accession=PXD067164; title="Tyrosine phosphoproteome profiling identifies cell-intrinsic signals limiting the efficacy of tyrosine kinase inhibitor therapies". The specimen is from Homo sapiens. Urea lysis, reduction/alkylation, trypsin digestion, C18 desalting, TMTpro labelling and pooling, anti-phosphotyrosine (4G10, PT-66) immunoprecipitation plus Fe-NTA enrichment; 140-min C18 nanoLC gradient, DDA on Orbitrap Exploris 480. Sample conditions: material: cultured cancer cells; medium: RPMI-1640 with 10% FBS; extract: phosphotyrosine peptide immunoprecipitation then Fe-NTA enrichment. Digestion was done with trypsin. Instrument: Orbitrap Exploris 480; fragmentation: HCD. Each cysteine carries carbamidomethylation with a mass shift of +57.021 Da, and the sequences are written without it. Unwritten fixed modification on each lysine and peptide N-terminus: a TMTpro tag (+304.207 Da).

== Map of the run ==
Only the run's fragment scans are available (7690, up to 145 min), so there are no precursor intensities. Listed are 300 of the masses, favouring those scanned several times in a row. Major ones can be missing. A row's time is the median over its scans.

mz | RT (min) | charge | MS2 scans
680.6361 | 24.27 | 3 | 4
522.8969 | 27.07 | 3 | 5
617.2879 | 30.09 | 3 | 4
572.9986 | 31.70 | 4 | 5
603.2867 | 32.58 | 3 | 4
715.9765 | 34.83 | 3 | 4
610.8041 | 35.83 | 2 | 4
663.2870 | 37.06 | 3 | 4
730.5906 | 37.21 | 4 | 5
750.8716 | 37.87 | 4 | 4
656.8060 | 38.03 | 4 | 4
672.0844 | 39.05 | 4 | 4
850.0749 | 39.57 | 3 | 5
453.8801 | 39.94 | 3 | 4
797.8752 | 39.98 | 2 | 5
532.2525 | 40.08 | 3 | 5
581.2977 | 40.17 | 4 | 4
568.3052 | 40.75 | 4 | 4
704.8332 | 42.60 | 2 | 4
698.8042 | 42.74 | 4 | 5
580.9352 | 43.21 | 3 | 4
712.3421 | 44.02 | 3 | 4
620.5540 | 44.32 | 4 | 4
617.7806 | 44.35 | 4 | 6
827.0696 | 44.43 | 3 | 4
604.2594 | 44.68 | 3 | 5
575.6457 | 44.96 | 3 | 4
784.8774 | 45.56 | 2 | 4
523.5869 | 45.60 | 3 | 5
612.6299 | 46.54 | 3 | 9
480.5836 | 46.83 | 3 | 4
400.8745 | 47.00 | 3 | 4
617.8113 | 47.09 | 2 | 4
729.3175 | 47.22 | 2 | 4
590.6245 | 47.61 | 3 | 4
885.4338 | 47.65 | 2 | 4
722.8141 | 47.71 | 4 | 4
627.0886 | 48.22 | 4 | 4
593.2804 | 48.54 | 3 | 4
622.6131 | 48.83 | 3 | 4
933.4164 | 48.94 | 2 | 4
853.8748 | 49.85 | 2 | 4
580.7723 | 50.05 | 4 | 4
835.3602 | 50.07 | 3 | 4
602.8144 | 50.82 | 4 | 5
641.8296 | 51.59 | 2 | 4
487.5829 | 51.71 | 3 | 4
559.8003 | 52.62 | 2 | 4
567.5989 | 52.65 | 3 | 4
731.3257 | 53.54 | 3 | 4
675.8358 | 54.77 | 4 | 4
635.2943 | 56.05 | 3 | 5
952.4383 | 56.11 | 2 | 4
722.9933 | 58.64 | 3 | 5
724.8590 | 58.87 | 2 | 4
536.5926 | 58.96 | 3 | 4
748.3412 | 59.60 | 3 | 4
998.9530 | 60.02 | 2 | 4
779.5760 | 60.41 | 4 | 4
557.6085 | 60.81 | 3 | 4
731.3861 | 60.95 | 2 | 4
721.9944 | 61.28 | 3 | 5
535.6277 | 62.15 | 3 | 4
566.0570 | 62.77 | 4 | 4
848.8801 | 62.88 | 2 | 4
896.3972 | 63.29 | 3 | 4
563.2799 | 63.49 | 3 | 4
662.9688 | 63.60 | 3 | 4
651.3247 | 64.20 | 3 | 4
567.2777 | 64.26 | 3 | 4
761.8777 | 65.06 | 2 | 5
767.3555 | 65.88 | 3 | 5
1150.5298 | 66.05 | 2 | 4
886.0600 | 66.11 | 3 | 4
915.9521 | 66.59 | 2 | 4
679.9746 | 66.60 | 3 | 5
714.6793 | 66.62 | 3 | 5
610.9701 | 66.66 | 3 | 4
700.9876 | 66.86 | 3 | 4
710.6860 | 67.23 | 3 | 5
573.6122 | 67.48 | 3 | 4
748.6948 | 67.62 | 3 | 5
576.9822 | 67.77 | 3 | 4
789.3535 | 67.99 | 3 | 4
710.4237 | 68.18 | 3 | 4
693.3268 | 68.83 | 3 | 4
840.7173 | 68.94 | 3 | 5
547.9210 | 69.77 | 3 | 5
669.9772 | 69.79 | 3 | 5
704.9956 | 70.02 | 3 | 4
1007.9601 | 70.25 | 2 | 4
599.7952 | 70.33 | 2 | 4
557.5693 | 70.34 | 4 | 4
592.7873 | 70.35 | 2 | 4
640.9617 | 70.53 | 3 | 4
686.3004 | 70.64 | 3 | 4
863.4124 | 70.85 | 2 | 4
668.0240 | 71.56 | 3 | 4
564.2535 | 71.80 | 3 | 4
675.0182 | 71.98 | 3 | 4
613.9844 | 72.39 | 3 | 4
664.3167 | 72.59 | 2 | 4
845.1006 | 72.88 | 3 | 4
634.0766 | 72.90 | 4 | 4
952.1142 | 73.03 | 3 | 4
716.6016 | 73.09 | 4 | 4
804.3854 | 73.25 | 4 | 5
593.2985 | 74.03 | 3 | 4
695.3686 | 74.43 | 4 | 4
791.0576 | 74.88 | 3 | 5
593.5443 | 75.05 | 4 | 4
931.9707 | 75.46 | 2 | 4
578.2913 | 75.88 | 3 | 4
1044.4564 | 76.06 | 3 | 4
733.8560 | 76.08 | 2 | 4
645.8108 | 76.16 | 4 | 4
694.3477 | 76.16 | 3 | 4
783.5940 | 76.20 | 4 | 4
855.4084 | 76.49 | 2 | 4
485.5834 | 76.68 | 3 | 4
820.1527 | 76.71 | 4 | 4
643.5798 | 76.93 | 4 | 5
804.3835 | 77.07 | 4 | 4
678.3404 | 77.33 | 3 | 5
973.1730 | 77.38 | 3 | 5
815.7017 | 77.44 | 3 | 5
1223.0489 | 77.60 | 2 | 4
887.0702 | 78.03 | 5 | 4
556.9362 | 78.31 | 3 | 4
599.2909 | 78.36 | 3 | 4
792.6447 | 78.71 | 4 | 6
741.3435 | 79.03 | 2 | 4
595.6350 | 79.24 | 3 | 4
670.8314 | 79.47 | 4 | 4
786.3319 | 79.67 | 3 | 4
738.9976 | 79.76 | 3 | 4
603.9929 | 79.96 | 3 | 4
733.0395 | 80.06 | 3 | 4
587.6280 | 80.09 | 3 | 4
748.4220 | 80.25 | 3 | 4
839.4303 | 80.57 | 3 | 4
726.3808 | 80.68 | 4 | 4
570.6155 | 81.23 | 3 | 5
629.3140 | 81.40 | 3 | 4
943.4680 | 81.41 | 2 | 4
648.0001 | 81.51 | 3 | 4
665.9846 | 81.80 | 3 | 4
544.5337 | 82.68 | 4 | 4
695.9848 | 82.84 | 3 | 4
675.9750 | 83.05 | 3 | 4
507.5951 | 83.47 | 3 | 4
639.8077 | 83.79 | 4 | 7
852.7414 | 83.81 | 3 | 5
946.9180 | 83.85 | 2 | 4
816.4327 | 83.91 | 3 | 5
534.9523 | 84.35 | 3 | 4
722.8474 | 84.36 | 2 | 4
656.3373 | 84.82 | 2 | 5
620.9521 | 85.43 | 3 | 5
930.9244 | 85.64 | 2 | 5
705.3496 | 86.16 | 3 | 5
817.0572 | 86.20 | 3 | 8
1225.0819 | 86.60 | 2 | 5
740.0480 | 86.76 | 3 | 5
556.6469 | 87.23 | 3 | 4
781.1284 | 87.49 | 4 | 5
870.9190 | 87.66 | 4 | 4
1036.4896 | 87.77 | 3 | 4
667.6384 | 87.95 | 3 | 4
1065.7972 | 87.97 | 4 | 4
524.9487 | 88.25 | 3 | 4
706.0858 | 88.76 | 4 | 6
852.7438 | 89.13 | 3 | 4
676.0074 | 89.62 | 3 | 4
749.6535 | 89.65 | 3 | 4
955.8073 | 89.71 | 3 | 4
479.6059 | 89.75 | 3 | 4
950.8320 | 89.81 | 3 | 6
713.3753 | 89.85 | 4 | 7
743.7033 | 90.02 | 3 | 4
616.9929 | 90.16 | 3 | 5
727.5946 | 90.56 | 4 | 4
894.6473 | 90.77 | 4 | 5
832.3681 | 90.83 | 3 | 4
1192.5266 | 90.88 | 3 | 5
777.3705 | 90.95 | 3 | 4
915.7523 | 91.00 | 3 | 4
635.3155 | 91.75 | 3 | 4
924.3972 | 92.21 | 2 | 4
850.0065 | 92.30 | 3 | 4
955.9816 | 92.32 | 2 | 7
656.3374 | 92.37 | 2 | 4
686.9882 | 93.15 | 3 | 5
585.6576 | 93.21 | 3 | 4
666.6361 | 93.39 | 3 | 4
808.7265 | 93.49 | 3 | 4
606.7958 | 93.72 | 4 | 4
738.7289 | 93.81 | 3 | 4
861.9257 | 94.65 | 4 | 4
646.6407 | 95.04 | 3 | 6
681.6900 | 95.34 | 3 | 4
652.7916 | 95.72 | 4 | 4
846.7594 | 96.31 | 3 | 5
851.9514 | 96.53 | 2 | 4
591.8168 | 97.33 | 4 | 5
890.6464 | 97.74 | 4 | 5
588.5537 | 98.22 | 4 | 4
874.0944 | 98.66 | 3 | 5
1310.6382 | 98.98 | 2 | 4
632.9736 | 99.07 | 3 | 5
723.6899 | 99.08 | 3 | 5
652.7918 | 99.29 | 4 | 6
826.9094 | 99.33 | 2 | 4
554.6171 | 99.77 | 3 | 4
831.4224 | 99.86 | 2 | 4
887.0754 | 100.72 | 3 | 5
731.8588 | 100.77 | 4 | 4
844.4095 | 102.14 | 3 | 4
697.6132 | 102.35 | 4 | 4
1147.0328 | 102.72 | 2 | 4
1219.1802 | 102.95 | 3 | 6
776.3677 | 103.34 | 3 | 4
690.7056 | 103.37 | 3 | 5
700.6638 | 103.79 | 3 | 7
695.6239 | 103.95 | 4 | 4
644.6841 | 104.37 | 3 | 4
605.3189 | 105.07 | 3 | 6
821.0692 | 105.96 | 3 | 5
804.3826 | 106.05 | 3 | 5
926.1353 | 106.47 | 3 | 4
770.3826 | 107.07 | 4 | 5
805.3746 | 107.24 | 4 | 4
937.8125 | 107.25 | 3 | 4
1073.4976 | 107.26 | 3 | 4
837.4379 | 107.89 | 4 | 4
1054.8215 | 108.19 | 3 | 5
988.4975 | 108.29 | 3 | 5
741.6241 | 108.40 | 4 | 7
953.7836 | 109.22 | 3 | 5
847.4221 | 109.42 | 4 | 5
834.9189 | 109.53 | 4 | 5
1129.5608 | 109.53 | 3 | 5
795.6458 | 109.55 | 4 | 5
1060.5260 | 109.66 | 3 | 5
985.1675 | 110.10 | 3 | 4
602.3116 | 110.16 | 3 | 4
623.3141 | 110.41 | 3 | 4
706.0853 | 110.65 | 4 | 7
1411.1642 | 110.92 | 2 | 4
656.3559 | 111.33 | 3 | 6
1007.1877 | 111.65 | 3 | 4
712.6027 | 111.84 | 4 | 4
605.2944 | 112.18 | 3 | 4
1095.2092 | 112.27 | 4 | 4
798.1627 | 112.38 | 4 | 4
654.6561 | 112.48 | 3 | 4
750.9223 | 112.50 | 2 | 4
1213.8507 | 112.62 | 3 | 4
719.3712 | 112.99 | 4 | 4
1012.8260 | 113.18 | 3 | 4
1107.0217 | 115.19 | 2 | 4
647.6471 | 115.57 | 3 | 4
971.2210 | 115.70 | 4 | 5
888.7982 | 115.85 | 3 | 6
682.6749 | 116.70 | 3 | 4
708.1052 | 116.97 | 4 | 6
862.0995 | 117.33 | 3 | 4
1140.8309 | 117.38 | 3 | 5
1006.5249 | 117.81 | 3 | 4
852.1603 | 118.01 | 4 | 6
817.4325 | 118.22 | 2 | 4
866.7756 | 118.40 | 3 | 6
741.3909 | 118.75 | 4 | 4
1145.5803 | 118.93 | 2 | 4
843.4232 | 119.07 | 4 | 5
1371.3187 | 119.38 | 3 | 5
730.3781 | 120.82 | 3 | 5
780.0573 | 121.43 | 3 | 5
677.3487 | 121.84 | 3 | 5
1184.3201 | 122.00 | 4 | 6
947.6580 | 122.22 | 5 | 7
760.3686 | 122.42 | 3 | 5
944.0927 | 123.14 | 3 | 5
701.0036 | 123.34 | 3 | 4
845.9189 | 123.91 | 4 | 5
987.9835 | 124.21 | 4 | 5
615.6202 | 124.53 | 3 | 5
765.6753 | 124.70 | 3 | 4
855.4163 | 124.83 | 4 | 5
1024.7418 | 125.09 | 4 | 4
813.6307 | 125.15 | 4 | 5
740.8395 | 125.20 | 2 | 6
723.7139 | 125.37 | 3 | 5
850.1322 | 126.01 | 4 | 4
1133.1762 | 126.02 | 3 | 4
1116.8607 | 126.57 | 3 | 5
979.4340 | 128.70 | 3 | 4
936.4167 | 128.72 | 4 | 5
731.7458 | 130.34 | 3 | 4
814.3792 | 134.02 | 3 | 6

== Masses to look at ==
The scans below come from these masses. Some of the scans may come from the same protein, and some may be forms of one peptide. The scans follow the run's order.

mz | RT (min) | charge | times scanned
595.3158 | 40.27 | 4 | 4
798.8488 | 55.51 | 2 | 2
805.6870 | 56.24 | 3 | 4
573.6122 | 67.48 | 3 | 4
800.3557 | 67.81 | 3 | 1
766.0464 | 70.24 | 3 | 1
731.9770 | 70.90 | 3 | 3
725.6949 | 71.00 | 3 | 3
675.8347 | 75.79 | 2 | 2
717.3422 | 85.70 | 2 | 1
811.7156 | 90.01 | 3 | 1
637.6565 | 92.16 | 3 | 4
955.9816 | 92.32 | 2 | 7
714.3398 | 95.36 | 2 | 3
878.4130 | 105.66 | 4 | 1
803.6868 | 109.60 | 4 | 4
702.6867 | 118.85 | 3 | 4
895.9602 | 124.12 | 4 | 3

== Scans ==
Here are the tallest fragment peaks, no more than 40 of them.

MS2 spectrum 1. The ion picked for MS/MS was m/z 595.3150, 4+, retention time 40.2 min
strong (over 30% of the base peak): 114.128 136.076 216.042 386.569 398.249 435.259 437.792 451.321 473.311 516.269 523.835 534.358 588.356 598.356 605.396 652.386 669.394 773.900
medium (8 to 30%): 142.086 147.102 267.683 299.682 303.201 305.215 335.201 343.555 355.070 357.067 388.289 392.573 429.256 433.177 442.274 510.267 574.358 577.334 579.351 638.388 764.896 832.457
Ions assigned: y1 = 451.321, y2 = 598.356, y2++ = 299.682, y3 = 669.394, y3++ = 335.201, y4 = 832.457, b1 = 442.274, b2++ = 437.792, b3++ = 473.311, b4++ = 523.835, b5++ = 588.356, b5+++ = 392.573, b6++ = 652.386, b6+++ = 435.259, b7++ = 773.900, b7+++ = 516.269, y2-CH4SO = 534.358, y2-CH4SO++ = 267.683, y3-CH4SO = 605.396, y3-CH4SO++ = 303.201, b5-H2O++ = 579.351, b7-H2O++ = 764.896, immonium Y = 136.076, immonium Y(ph) = 216.042, intact tag = 305.215
Match: HKATEQY[+79.9663]YAM[+15.9949]K
Probability: 99%

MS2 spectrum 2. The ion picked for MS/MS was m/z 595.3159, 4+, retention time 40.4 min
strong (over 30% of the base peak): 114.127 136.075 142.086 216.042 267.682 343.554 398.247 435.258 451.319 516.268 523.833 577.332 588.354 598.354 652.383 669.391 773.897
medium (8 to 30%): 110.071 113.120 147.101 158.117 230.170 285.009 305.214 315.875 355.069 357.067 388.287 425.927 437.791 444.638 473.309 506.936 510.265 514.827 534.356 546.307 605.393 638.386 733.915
The same precursor as scan 1 and at about the same time. Recurring here: that scan's b5++, b6++, b6+++, b7++, b7+++, y1, y2 and y3.
Ions assigned: y1 = 451.319, y2 = 598.354, y3 = 669.391, b2++ = 437.791, b3++ = 473.309, b3+++ = 315.875, b4++ = 523.833, b5++ = 588.354, b6++ = 652.383, b6+++ = 435.258, b7++ = 773.897, b7+++ = 516.268, y2-CH4SO = 534.356, y3-CH4SO = 605.393, b4-H2O++ = 514.827, immonium H = 110.071, immonium Y = 136.075, immonium Y(ph) = 216.042, intact tag = 305.214
Match: HKATEQY[+79.9663]YAM[+15.9949]K
Probability: 70%
Close rivals: HKATEQYY[+79.9663]AM[+15.9949]K 25%

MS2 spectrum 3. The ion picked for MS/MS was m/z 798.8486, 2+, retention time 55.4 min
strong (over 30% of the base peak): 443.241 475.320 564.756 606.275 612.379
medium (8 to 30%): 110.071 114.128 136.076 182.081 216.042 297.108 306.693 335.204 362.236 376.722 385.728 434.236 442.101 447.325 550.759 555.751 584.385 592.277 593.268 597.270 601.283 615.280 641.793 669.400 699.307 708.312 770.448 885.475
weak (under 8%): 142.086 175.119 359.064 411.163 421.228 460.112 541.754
Ions assigned: y1 = 182.081, y2 = 297.108, b1 = 362.236, b2 = 475.320, b3 = 612.379, b4 = 669.400, b5 = 770.448, b5++ = 385.728, b6 = 885.475, b6++ = 443.241, b7++ = 564.756, b8++ = 615.280, b10++ = 708.312, b5-H2O++ = 376.722, b6-H2O++ = 434.236, b7-H2O++ = 555.751, b8-H2O++ = 606.275, b9-H2O++ = 641.793, b10-H2O++ = 699.307, a2 = 447.325, a3 = 584.385, int(DY[+79.9663]) = 359.064, int(HGTD) = 411.163, int(TDY[+79.9663]-H2O) = 442.101, int(TDY[+79.9663]) = 460.112, immonium H = 110.071, immonium Y = 136.076, immonium Y(ph) = 216.042
Match: GLHGTDY[+79.9663]TADY
Probability: 99%

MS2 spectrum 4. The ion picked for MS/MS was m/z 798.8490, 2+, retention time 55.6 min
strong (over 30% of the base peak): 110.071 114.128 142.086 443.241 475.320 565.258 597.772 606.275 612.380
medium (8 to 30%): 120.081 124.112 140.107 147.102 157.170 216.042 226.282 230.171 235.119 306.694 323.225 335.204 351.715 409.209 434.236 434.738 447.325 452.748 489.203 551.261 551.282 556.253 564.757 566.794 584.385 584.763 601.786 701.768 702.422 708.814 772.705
The same precursor as scan 3 and at about the same time. A modification may sit on another residue here, which would move the fragments between the two sites. Recurring here: scan 3's b2, b3 and b6++.
Ions assigned: b2 = 475.320, b3 = 612.380, b6++ = 443.241, b6-H2O++ = 434.236, a2 = 447.325, a3 = 584.385, immonium H = 110.071, immonium Y(ph) = 216.042, b6-H2O++ isotope = 434.738
Match: GLHGTDYTADY[+79.9663]
Probability: 75%
Close rivals: GLHGTDY[+79.9663]TADY 15%

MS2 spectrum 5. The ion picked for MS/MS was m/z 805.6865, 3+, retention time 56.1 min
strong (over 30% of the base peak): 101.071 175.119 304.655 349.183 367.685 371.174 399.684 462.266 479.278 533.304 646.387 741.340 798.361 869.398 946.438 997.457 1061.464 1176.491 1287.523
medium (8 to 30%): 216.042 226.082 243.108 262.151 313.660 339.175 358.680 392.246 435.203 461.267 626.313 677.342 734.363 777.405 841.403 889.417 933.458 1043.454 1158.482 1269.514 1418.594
Ions assigned: y1 = 175.119, y2 = 262.151, y3 = 349.183, y4 = 462.266, y5 = 533.304, y6 = 646.387, y7 = 889.417, y8 = 946.438, y9 = 1061.464, y10 = 1176.491, y12 = 1418.594, b1 = 392.246, b2 = 479.278, b3 = 626.313, b4 = 741.340, b5 = 798.361, b6 = 869.398, b7 = 997.457, y9-H2O = 1043.454, y10-H2O = 1158.482, y11-NH3 = 1287.523, b2-H2O = 461.267, b4-CH4SO = 677.342, b5-CH4SO = 734.363, b7-CH4SO = 933.458, a6 = 841.403, int(QN) = 243.108, immonium Q = 101.071, immonium Y(ph) = 216.042
Match: SSM[+15.9949]DGAQNQDDGY[+79.9663]LALSSR
Probability: 99%

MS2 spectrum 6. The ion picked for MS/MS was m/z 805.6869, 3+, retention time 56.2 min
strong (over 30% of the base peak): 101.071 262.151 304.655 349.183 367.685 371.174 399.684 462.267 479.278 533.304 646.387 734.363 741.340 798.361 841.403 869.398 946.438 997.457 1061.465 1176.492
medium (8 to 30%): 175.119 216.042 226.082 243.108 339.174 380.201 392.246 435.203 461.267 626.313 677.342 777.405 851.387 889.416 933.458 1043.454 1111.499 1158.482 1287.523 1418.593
Same precursor as scan 5 and at about the same time. Recurring here: that scan's y4, y5, y6, y7, y8, y9, y10 and y12.
Ions assigned: y1 = 175.119, y2 = 262.151, y3 = 349.183, y4 = 462.267, y5 = 533.304, y6 = 646.387, y7 = 889.416, y8 = 946.438, y9 = 1061.465, y10 = 1176.492, y12 = 1418.593, b1 = 392.246, b2 = 479.278, b3 = 626.313, b4 = 741.340, b5 = 798.361, b6 = 869.398, b7 = 997.457, b8 = 1111.499, y9-H2O = 1043.454, y10-H2O = 1158.482, y11-NH3 = 1287.523, b2-H2O = 461.267, b4-CH4SO = 677.342, b5-CH4SO = 734.363, b6-H2O = 851.387, b7-CH4SO = 933.458, a6 = 841.403, int(QN) = 243.108, immonium Q = 101.071, immonium Y(ph) = 216.042
Match: SSM[+15.9949]DGAQNQDDGY[+79.9663]LALSSR
Probability: 99%

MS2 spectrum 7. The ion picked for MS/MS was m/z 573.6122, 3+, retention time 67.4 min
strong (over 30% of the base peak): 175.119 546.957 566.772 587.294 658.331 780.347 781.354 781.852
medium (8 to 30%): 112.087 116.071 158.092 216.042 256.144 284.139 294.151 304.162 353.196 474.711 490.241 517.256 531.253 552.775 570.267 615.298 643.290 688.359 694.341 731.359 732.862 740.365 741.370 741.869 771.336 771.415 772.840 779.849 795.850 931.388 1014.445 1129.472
Ions assigned: y1 = 175.119, y2 = 304.162, y3 = 490.241, y4 = 587.294, y4++ = 294.151, y5 = 658.331, y6 = 771.415, y7 = 1014.445, y8 = 1129.472, y9++ = 643.290, b3++ = 353.196, b4++ = 474.711, b5++ = 531.253, b6++ = 566.772, b7++ = 615.298, y1-NH3 = 158.092, y4-NH3 = 570.267, b3-NH3 = 688.359, b4-NH3 = 931.388, int(PW-CO) = 256.144, int(PW) = 284.139, immonium R-NH3 = 112.087, immonium Y(ph) = 216.042
Match: ERDY[+79.9663]IAPWER
Probability: 99%

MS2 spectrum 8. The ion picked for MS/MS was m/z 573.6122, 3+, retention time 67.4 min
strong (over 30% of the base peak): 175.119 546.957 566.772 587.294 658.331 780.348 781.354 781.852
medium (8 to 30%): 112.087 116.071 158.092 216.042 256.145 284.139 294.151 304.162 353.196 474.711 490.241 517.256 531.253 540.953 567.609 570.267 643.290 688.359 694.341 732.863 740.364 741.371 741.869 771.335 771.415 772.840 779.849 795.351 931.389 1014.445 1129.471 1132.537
The same precursor as scan 7 and at about the same time. Recurring here: that scan's y3, y4, y4++, y5, y6, y7, y8 and y9++.
Ions assigned: y1 = 175.119, y2 = 304.162, y3 = 490.241, y4 = 587.294, y4++ = 294.151, y5 = 658.331, y6 = 771.415, y7 = 1014.445, y8 = 1129.471, y9++ = 643.290, b3++ = 353.196, b4++ = 474.711, b5++ = 531.253, b6 = 1132.537, b6++ = 566.772, y1-NH3 = 158.092, y4-NH3 = 570.267, b3-NH3 = 688.359, b4-NH3 = 931.389, p-H3PO4+++ = 540.953, p-H2O+++ = 567.609, int(PW-CO) = 256.145, int(PW) = 284.139, immonium R-NH3 = 112.087, immonium Y(ph) = 216.042
Match: ERDY[+79.9663]IAPWER
Probability: 99%

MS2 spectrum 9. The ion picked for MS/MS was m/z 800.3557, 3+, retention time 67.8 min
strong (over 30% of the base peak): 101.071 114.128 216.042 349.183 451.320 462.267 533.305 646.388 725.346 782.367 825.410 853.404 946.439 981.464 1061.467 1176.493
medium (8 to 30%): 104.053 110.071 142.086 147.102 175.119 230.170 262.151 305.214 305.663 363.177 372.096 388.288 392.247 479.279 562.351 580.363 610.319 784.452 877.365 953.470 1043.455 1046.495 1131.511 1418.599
Relative to scan 5, the neutral mass is about 15.99 Da lighter. Recurring here: that scan's y3, y4, y5, y6, y8, y9, y10 and y12. Moved by the same mass: scan 5's b3 to 610.319, b4 to 725.346, b5 to 782.367, b6 to 853.404, b7 to 981.464.
Ions assigned: y1 = 175.119, y2 = 262.151, y3 = 349.183, y4 = 462.267, y5 = 533.305, y6 = 646.388, y8 = 946.439, y9 = 1061.467, y10 = 1176.493, y12 = 1418.599, b1 = 392.247, b2 = 479.279, b3 = 610.319, b4 = 725.346, b5 = 782.367, b6 = 853.404, b7 = 981.464, y9-H2O = 1043.455, a6 = 825.410, a7 = 953.470, immonium Q = 101.071, immonium M = 104.053, immonium Y(ph) = 216.042, intact tag = 305.214
Match: SSMDGAQNQDDGY[+79.9663]LALSSR
Probability: 99%

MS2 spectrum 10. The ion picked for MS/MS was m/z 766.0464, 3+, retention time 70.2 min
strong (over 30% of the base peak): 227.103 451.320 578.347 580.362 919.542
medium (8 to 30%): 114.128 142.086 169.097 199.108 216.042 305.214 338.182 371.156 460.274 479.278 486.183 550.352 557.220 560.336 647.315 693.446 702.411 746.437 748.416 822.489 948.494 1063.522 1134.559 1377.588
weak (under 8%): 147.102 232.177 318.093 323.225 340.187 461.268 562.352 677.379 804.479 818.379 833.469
Ions assigned: y1 = 451.320, y2 = 580.362, y3 = 693.446, y4 = 822.489, y5 = 919.542, y5++ = 460.274, b2 = 479.278, b3 = 578.347, b5 = 746.437, b6 = 833.469, b7 = 948.494, b8 = 1063.522, b9 = 1134.559, b10 = 1377.588, y2-H2O = 562.352, y4-H2O = 804.479, b2-H2O = 461.268, b3-H2O = 560.336, a3 = 550.352, int(PA) = 169.097, int(PE-CO) = 199.108, int(PE) = 227.103, int(SDD) = 318.093, int(PEI) = 340.187, int(PASD) = 371.156, int(PASDD) = 486.183, int(PASDDA) = 557.220, immonium Y(ph) = 216.042, intact tag = 305.214
Match: SSVPASDDAY[+79.9663]PEIEK
Probability: 99%

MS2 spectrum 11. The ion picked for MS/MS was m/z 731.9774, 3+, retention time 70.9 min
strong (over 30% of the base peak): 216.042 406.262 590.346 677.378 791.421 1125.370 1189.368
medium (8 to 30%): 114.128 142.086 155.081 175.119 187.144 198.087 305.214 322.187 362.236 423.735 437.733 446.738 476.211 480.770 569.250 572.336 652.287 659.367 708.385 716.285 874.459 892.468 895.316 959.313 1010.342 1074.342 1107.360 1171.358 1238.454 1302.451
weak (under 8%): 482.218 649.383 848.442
Ions assigned: y1 = 175.119, y2 = 322.187, y3 = 482.218, y4 = 569.250, y5 = 716.285, y6 = 959.313, y7 = 1074.342, y8 = 1189.368, y9 = 1302.451, b1 = 406.262, b3 = 590.346, b4 = 677.378, b5 = 791.421, b6 = 892.468, y5-CH4SO = 652.287, y6-CH4SO = 895.316, y7-CH4SO = 1010.342, y8-CH4SO = 1125.370, y8-H2O = 1171.358, y9-CH4SO = 1238.454, b3-H2O = 572.336, b4-H2O = 659.367, b6-H2O = 874.459, a4 = 649.383, immonium Y(ph) = 216.042, intact tag = 305.214
Match: TPSSNTLDDY[+79.9663]M[+15.9949]SCFR
Probability: 99%

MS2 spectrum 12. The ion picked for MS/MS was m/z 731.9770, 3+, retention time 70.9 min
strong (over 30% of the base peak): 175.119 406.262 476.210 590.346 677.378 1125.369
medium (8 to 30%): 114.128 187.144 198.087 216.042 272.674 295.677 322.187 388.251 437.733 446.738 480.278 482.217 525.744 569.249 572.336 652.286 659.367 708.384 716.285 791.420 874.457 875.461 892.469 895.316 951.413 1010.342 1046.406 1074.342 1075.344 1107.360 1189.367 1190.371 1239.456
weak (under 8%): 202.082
The same precursor as scan 11 and at about the same time. Shared peaks include scan 11's b6, y1, y2, y3, y4, y5, y7 and y8.
Ions assigned: y1 = 175.119, y2 = 322.187, y3 = 482.217, y4 = 569.249, y5 = 716.285, y7 = 1074.342, y8 = 1189.367, b1 = 406.262, b3 = 590.346, b4 = 677.378, b5 = 791.420, b6 = 892.469, y5-CH4SO = 652.286, y6-CH4SO = 895.316, y7-CH4SO = 1010.342, y8-CH4SO = 1125.369, b3-H2O = 572.336, b4-H2O = 659.367, b6-H2O = 874.457, int(SN) = 202.082, immonium Y(ph) = 216.042, b6-H2O isotope = 875.461
Match: TPSSNTLDDY[+79.9663]M[+15.9949]SCFR
Probability: 99%

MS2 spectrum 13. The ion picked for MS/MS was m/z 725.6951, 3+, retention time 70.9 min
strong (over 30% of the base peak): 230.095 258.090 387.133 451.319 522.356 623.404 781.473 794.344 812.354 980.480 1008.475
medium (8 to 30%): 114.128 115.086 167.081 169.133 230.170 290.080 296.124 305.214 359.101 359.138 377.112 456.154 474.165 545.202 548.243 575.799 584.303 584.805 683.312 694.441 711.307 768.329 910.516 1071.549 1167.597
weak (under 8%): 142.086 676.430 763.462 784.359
Ions assigned: y1 = 451.319, y2 = 522.356, y3 = 623.404, y4 = 694.441, y5 = 781.473, y6 = 910.516, y8 = 1167.597, y8++ = 584.303, b1 = 548.243, b2 = 711.307, b3 = 812.354, b5 = 1008.475, y4-H2O = 676.430, y5-H2O = 763.462, b3-H2O = 794.344, a2 = 683.312, a3 = 784.359, a5 = 980.480, int(PC-CO) = 230.095, int(PC) = 258.090, int(CE) = 290.080, int(CES-H2O) = 359.101, int(CES) = 377.112, int(PCE) = 387.133, int(PCES) = 474.165, int(PCESA) = 545.202, intact tag = 305.214
Match: Y[+79.9663]YTPVPCESATAK
Probability: 90%
Close rivals: YY[+79.9663]TPVPCESATAK 5%

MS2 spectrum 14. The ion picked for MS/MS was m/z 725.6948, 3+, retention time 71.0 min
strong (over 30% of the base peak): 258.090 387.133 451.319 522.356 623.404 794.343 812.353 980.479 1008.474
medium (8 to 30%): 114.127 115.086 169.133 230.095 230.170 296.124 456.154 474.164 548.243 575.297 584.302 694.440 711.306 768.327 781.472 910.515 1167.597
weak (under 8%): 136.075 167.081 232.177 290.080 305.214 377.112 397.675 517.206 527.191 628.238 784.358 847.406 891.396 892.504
Same precursor as scan 13 and at about the same time. Recurring here: scan 13's y1, y2, y3, y4, y5, y6, y8 and y8++.
Ions assigned: y1 = 451.319, y2 = 522.356, y3 = 623.404, y4 = 694.440, y5 = 781.472, y6 = 910.515, y8 = 1167.597, y8++ = 584.302, b1 = 548.243, b2 = 711.306, b3 = 812.353, b5 = 1008.474, y6-H2O = 892.504, y8-H2O++ = 575.297, b3-H2O = 794.343, b4-H2O = 891.396, a3 = 784.358, a5 = 980.479, int(PC-CO) = 230.095, int(PC) = 258.090, int(CE) = 290.080, int(CES) = 377.112, int(PCE) = 387.133, int(PCES) = 474.164, immonium Y = 136.075, intact tag = 305.214
Match: Y[+79.9663]YTPVPCESATAK
Probability: 95%

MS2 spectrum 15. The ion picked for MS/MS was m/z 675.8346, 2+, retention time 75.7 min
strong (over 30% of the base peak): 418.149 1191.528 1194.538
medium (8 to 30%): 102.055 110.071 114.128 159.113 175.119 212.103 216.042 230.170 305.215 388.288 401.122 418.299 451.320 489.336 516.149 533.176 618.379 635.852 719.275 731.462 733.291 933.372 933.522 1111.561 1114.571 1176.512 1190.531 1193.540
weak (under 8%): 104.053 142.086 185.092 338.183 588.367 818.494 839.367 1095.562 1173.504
Ions assigned: y1 = 175.119, y2 = 418.149, y3 = 533.176, y5 = 733.291, y7 = 933.372, b1 = 418.299, b2 = 489.336, b3 = 618.379, b4 = 731.462, b5 = 818.494, b6 = 933.522, y2-NH3 = 401.122, y3-NH3 = 516.149, immonium E = 102.055, immonium Y(ph) = 216.042, intact tag = 305.215
Match: LAELSDY[+79.9663]R
Probability: 99%

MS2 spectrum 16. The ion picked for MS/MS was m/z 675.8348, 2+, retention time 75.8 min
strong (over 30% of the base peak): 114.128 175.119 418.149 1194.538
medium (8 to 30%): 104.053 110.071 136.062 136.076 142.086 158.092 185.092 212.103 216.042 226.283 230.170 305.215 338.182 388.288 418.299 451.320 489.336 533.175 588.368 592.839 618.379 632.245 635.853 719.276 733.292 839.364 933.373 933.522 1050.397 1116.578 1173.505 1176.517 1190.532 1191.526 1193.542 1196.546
The same precursor as scan 15 and at about the same time. Recurring here: that scan's b2, b3, b6, y1, y2, y3, y5 and y7.
Ions assigned: y1 = 175.119, y2 = 418.149, y3 = 533.175, y5 = 733.292, y7 = 933.373, b1 = 418.299, b2 = 489.336, b3 = 618.379, b6 = 933.522, y1-NH3 = 158.092, immonium Y = 136.076, immonium Y(ph) = 216.042, intact tag = 305.215
Match: LAELSDY[+79.9663]R
Probability: 99%

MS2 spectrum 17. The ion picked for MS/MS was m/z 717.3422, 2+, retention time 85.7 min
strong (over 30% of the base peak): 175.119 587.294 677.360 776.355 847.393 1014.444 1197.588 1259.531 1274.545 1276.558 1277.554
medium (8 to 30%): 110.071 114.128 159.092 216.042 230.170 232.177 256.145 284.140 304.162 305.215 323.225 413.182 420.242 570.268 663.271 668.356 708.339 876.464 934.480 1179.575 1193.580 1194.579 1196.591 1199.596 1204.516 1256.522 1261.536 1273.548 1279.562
Against scan 7, the neutral mass is about 285.14 Da lighter. Recurring here: scan 7's y1, y2, y4 and y7.
Ions assigned: y1 = 175.119, y2 = 304.162, y4 = 587.294, y7 = 1014.444, b1 = 420.242, b2 = 663.271, b3 = 776.355, b4 = 847.393, y4-NH3 = 570.268, p-H3PO4++ = 668.356, p-H2O++ = 708.339, int(PWE) = 413.182, immonium W = 159.092, immonium Y(ph) = 216.042, intact tag = 305.215
Match: DY[+79.9663]IAPWER
Probability: 99%

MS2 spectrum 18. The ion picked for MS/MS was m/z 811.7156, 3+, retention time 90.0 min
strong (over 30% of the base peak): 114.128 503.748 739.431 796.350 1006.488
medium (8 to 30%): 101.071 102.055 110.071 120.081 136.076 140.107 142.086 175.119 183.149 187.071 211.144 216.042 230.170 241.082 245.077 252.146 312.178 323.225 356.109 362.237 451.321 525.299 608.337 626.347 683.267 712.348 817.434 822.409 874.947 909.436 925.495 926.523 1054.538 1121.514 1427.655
Ions assigned: y1 = 175.119, y2 = 312.178, y4 = 683.267, y5 = 796.350, y6 = 909.436, y7 = 1006.488, y7++ = 503.748, y8 = 1121.514, b1 = 362.237, b2 = 525.299, b3 = 626.347, b4 = 739.431, b6 = 925.495, b7 = 1054.538, b10 = 1427.655, b3-H2O = 608.337, int(PL-CO) = 183.149, int(AD) = 187.071, int(PL) = 211.144, int(DE) = 245.077, immonium Q = 101.071, immonium E = 102.055, immonium H = 110.071, immonium Y = 136.076, immonium Y(ph) = 216.042
Match: GYTLADEEEDPLIY[+79.9663]QHR
Probability: 99%

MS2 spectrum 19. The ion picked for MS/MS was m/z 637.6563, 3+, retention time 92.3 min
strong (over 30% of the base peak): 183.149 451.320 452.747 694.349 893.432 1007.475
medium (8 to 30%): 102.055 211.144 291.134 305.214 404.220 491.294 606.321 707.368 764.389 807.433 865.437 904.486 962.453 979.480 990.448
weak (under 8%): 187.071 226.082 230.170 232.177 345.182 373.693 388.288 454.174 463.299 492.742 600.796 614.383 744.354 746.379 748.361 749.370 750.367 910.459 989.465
Ions assigned: y1 = 451.320, y2 = 694.349, y3 = 807.433, y3++ = 404.220, y4 = 904.486, y4++ = 452.747, b1 = 491.294, b2 = 606.321, b3 = 707.368, b4 = 764.389, b5 = 893.432, b6 = 1007.475, b4-H2O = 746.379, b6-H2O = 989.465, b6-NH3 = 990.448, a1 = 463.299, a5 = 865.437, a6 = 979.480, int(PI-CO) = 183.149, int(GE) = 187.071, int(PI) = 211.144, int(PIY[+79.9663]) = 454.174, immonium E = 102.055, intact tag = 305.214
Match: WDTGENPIY[+79.9663]K
Probability: 99%

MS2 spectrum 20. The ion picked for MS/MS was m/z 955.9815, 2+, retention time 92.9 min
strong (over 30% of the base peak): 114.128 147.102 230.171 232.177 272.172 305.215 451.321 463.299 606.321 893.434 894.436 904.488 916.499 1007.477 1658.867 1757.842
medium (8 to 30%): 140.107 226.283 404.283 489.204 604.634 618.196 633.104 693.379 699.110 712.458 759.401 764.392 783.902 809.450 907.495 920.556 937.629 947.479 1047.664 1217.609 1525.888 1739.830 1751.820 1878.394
The same neutral mass as scan 19, in a different charge state. Recurring here: scan 19's b2, b4, b5, b6, y1 and y4.
Ions assigned: y1 = 451.321, y4 = 904.488, b2 = 606.321, b4 = 764.392, b5 = 893.434, b6 = 1007.477, b8 = 1217.609, a1 = 463.299, intact tag = 305.215
Match: WDTGENPIY[+79.9663]K
Probability: 99%

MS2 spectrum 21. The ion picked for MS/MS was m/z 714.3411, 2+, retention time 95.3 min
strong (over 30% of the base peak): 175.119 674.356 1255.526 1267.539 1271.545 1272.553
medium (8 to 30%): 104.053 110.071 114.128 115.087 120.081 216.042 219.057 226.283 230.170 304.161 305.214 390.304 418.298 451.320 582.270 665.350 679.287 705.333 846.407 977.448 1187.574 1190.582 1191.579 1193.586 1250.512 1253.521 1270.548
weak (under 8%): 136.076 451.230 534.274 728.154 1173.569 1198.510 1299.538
Ions assigned: y1 = 175.119, y2 = 304.161, y3 = 451.230, y4 = 582.270, b1 = 418.298, b4 = 846.407, b5 = 977.448, y5-NH3 = 679.287, a1 = 390.304, p-H3PO4++ = 665.350, p-H2O++ = 705.333, immonium M = 104.053, immonium F = 120.081, immonium Y = 136.076, immonium Y(ph) = 216.042, intact tag = 305.214
Match: LY[+79.9663]ANMFER
Probability: 99%

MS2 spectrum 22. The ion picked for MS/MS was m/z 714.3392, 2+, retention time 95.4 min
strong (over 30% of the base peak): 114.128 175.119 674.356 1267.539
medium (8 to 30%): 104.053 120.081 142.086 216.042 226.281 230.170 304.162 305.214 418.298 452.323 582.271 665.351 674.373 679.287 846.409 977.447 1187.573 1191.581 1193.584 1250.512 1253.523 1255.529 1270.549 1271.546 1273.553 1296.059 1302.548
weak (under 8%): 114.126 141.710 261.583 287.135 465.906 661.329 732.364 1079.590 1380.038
Same precursor as scan 21 and at about the same time. Recurring here: scan 21's b1, b4, b5, y1, y2 and y4.
Ions assigned: y1 = 175.119, y2 = 304.162, y4 = 582.271, b1 = 418.298, b2 = 661.329, b3 = 732.364, b4 = 846.409, b5 = 977.447, y2-NH3 = 287.135, y5-NH3 = 679.287, p-H3PO4++ = 665.351, immonium M = 104.053, immonium F = 120.081, immonium Y(ph) = 216.042, intact tag = 305.214
Match: LY[+79.9663]ANMFER
Probability: 99%

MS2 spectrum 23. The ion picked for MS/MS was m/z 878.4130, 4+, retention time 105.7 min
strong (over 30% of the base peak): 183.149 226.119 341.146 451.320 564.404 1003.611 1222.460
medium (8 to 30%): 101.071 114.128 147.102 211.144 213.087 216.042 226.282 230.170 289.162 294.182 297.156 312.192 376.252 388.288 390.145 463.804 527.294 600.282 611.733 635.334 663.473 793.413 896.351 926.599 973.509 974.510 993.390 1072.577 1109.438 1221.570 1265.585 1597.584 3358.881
Ions assigned: y1 = 451.320, y2 = 564.404, y3 = 663.473, y6 = 1003.611, b1 = 376.252, b4 = 635.334, b6 = 993.390, b8 = 1222.460, b11 = 1597.584, int(PIT-H2O) = 294.182, int(PIT) = 312.192, int(QPD) = 341.146, int(CTQ) = 390.145, int(PLCTQ) = 600.282, immonium Q = 101.071, immonium Y(ph) = 216.042
Match: ASGDY[+79.9663]DNDCTNPITPLCTQPDQVIK
Probability: 90%

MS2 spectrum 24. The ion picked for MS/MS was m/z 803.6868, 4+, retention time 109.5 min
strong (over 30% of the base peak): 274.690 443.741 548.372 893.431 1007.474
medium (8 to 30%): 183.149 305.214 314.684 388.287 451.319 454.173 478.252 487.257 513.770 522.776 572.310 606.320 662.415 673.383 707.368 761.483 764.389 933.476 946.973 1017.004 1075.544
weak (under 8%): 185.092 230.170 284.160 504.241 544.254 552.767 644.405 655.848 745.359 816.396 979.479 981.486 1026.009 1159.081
Relative to scan 20, this peptide measures about 1300.77 Da heavier. Shared peaks include that scan's b2, b4, b5, b6 and y1.
Ions assigned: y1 = 451.319, y2 = 548.372, y2++ = 274.690, y3 = 662.415, y4 = 761.483, b2 = 606.320, b3 = 707.368, b4 = 764.389, b5 = 893.431, b6 = 1007.474, b10++ = 946.973, b12++ = 1026.009, b13++ = 1075.544, y3-H2O = 644.405, b11-H2O++ = 981.486, b12-H2O++ = 1017.004, a6 = 979.479, int(PIY[+79.9663]) = 454.173, intact tag = 305.214
Match: WDTGENPIY[+79.9663]KSAVTTVVNPK
Probability: 98%

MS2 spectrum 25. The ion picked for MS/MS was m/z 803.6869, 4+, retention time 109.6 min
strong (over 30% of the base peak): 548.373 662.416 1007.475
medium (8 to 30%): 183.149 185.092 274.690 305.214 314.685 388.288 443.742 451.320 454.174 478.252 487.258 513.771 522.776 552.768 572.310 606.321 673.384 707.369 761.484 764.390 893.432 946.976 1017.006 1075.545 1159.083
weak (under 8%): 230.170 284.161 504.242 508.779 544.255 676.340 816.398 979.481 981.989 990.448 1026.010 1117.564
Same precursor as scan 24 and at about the same time. Recurring here: scan 24's b10++, b12++, b13++, y1, y2, y2++, y3 and y4.
Ions assigned: y1 = 451.320, y2 = 548.373, y2++ = 274.690, y3 = 662.416, y4 = 761.484, b2 = 606.321, b3 = 707.369, b4 = 764.390, b5 = 893.432, b6 = 1007.475, b10++ = 946.976, b12++ = 1026.010, b13++ = 1075.545, b6-NH3 = 990.448, b12-H2O++ = 1017.006, b14-NH3++ = 1117.564, a6 = 979.481, int(PIY[+79.9663]) = 454.174, int(Y[+79.9663]K) = 676.340, intact tag = 305.214
Match: WDTGENPIY[+79.9663]KSAVTTVVNPK
Probability: 98%

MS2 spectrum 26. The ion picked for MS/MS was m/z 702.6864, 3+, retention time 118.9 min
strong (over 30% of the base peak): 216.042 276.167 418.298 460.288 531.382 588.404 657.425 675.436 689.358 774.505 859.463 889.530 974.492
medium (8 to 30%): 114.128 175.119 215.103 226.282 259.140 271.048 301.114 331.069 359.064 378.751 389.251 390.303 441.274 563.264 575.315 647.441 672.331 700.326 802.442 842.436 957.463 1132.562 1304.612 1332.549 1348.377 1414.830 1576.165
Ions assigned: y1 = 175.119, y2 = 276.167, y3 = 389.251, y4 = 460.288, y5 = 575.315, y6 = 689.358, y7 = 802.442, y8 = 859.463, y9 = 974.492, y11 = 1332.549, b1 = 418.298, b2 = 531.382, b3 = 588.404, b4 = 675.436, b5 = 774.505, b6 = 889.530, b7 = 1132.562, b9 = 1304.612, y2-NH3 = 259.140, y6-NH3 = 672.331, y8-NH3 = 842.436, y9-NH3 = 957.463, b4-H2O = 657.425, a1 = 390.303, a4 = 647.441, int(VD) = 215.103, int(NDA) = 301.114, int(DY[+79.9663]-CO) = 331.069, int(DY[+79.9663]) = 359.064, immonium Y(ph) = 216.042
Match: LLGSVDY[+79.9663]DGINDAITR
Probability: 99%

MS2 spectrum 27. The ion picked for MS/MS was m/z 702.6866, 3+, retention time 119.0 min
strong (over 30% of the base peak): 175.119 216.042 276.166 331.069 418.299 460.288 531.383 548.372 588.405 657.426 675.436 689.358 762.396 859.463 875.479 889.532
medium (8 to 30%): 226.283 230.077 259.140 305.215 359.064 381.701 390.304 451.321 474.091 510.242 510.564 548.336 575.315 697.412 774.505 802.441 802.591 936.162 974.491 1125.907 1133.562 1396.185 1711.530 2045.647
Same precursor as scan 26 and at about the same time. Recurring here: that scan's y1, y2, y4, y5, y6, y7, y8 and y9.
Ions assigned: y1 = 175.119, y2 = 276.166, y4 = 460.288, y5 = 575.315, y6 = 689.358, y7 = 802.441, y8 = 859.463, y9 = 974.491, b1 = 418.299, b2 = 531.383, b3 = 588.405, b4 = 675.436, b5 = 774.505, b6 = 889.532, y2-NH3 = 259.140, b4-H2O = 657.426, a1 = 390.304, int(ND) = 230.077, int(DY[+79.9663]-CO) = 331.069, int(DY[+79.9663]) = 359.064, int(DY[+79.9663]D) = 474.091, immonium Y(ph) = 216.042, intact tag = 305.215
Match: LLGSVDY[+79.9663]DGINDAITR
Probability: 99%

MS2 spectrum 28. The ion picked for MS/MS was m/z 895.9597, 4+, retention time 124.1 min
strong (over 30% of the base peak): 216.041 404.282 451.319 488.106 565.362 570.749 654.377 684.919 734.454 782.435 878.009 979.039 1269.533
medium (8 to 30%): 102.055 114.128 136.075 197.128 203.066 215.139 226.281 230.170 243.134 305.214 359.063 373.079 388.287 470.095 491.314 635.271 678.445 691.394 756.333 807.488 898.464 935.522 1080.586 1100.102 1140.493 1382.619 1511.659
Ions assigned: y1 = 451.319, y2 = 565.362, y3 = 678.445, y4 = 807.488, y6++ = 684.919, y7++ = 734.454, y10++ = 878.009, y11++ = 935.522, y12++ = 979.039, y14++ = 1100.102, b1 = 404.282, b2 = 491.314, b3 = 654.377, b4 = 782.435, b6 = 1140.493, b7 = 1269.533, b8 = 1382.619, b9 = 1511.659, int(SD) = 203.066, int(EI-CO) = 215.139, int(EI) = 243.134, int(DY[+79.9663]) = 359.063, int(Y[+79.9663]E) = 373.079, int(DY[+79.9663]E-H2O) = 470.095, int(DY[+79.9663]E) = 488.106, int(EKE) = 691.394, immonium E = 102.055, immonium Y = 136.075, immonium Y(ph) = 216.041, intact tag = 305.214
Match: VSYQDY[+79.9663]EIEISDASEVEKEINK
Probability: 99%

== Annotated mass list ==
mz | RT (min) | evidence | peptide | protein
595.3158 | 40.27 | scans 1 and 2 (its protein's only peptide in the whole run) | HKATEQY[+79.9663]YAM[+15.9949]K | PRKACB (rests on one peptide)
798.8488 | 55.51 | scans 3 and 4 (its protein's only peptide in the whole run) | GLHGTDY[+79.9663]TADY | IPO13 (rests on one peptide)
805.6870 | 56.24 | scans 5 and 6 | SSM[+15.9949]DGAQNQDDGY[+79.9663]LALSSR | NAV2
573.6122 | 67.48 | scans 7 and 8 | ERDY[+79.9663]IAPWER | SMG9
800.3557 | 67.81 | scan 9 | SSMDGAQNQDDGY[+79.9663]LALSSR | NAV2
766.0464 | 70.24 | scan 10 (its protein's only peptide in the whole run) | SSVPASDDAY[+79.9663]PEIEK | PTTG1 (or a close relative) (rests on one peptide)
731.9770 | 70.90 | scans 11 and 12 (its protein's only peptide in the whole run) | TPSSNTLDDY[+79.9663]M[+15.9949]SCFR | TTK (rests on one peptide)
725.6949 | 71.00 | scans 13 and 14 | Y[+79.9663]YTPVPCESATAK | STAT5B
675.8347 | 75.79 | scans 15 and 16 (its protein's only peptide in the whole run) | LAELSDY[+79.9663]R | RBM14 (rests on one peptide)
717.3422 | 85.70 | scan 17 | DY[+79.9663]IAPWER | SMG9
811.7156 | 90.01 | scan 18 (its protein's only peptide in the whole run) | GYTLADEEEDPLIY[+79.9663]QHR | MTOR (rests on one peptide)
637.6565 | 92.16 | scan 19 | WDTGENPIY[+79.9663]K | ITGB1
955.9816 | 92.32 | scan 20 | WDTGENPIY[+79.9663]K | ITGB1
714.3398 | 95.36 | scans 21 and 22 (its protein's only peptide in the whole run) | LY[+79.9663]ANMFER | FKBP4 (rests on one peptide)
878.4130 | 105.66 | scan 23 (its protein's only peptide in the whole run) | ASGDY[+79.9663]DNDCTNPITPLCTQPDQVIK | WDR48 (rests on one peptide)
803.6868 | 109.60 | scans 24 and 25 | WDTGENPIY[+79.9663]KSAVTTVVNPK | ITGB1
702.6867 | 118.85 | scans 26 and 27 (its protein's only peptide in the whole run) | LLGSVDY[+79.9663]DGINDAITR | PIK3C2B (rests on one peptide)
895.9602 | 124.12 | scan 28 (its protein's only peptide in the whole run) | VSYQDY[+79.9663]EIEISDASEVEKEINK | MX1 (rests on one peptide)

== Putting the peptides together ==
- Scans 7, 8 and 17: 2 peptides of Nonsense-mediated mRNA decay factor SMG9 (SMG9, Q9H0W8). These scans cover residues 38-47 of its 520 residues.
- Scans 19, 20, 24 and 25: 2 peptides of Integrin beta-1 (ITGB1, P05556). These scans cover residues 775-794 of its 798 residues.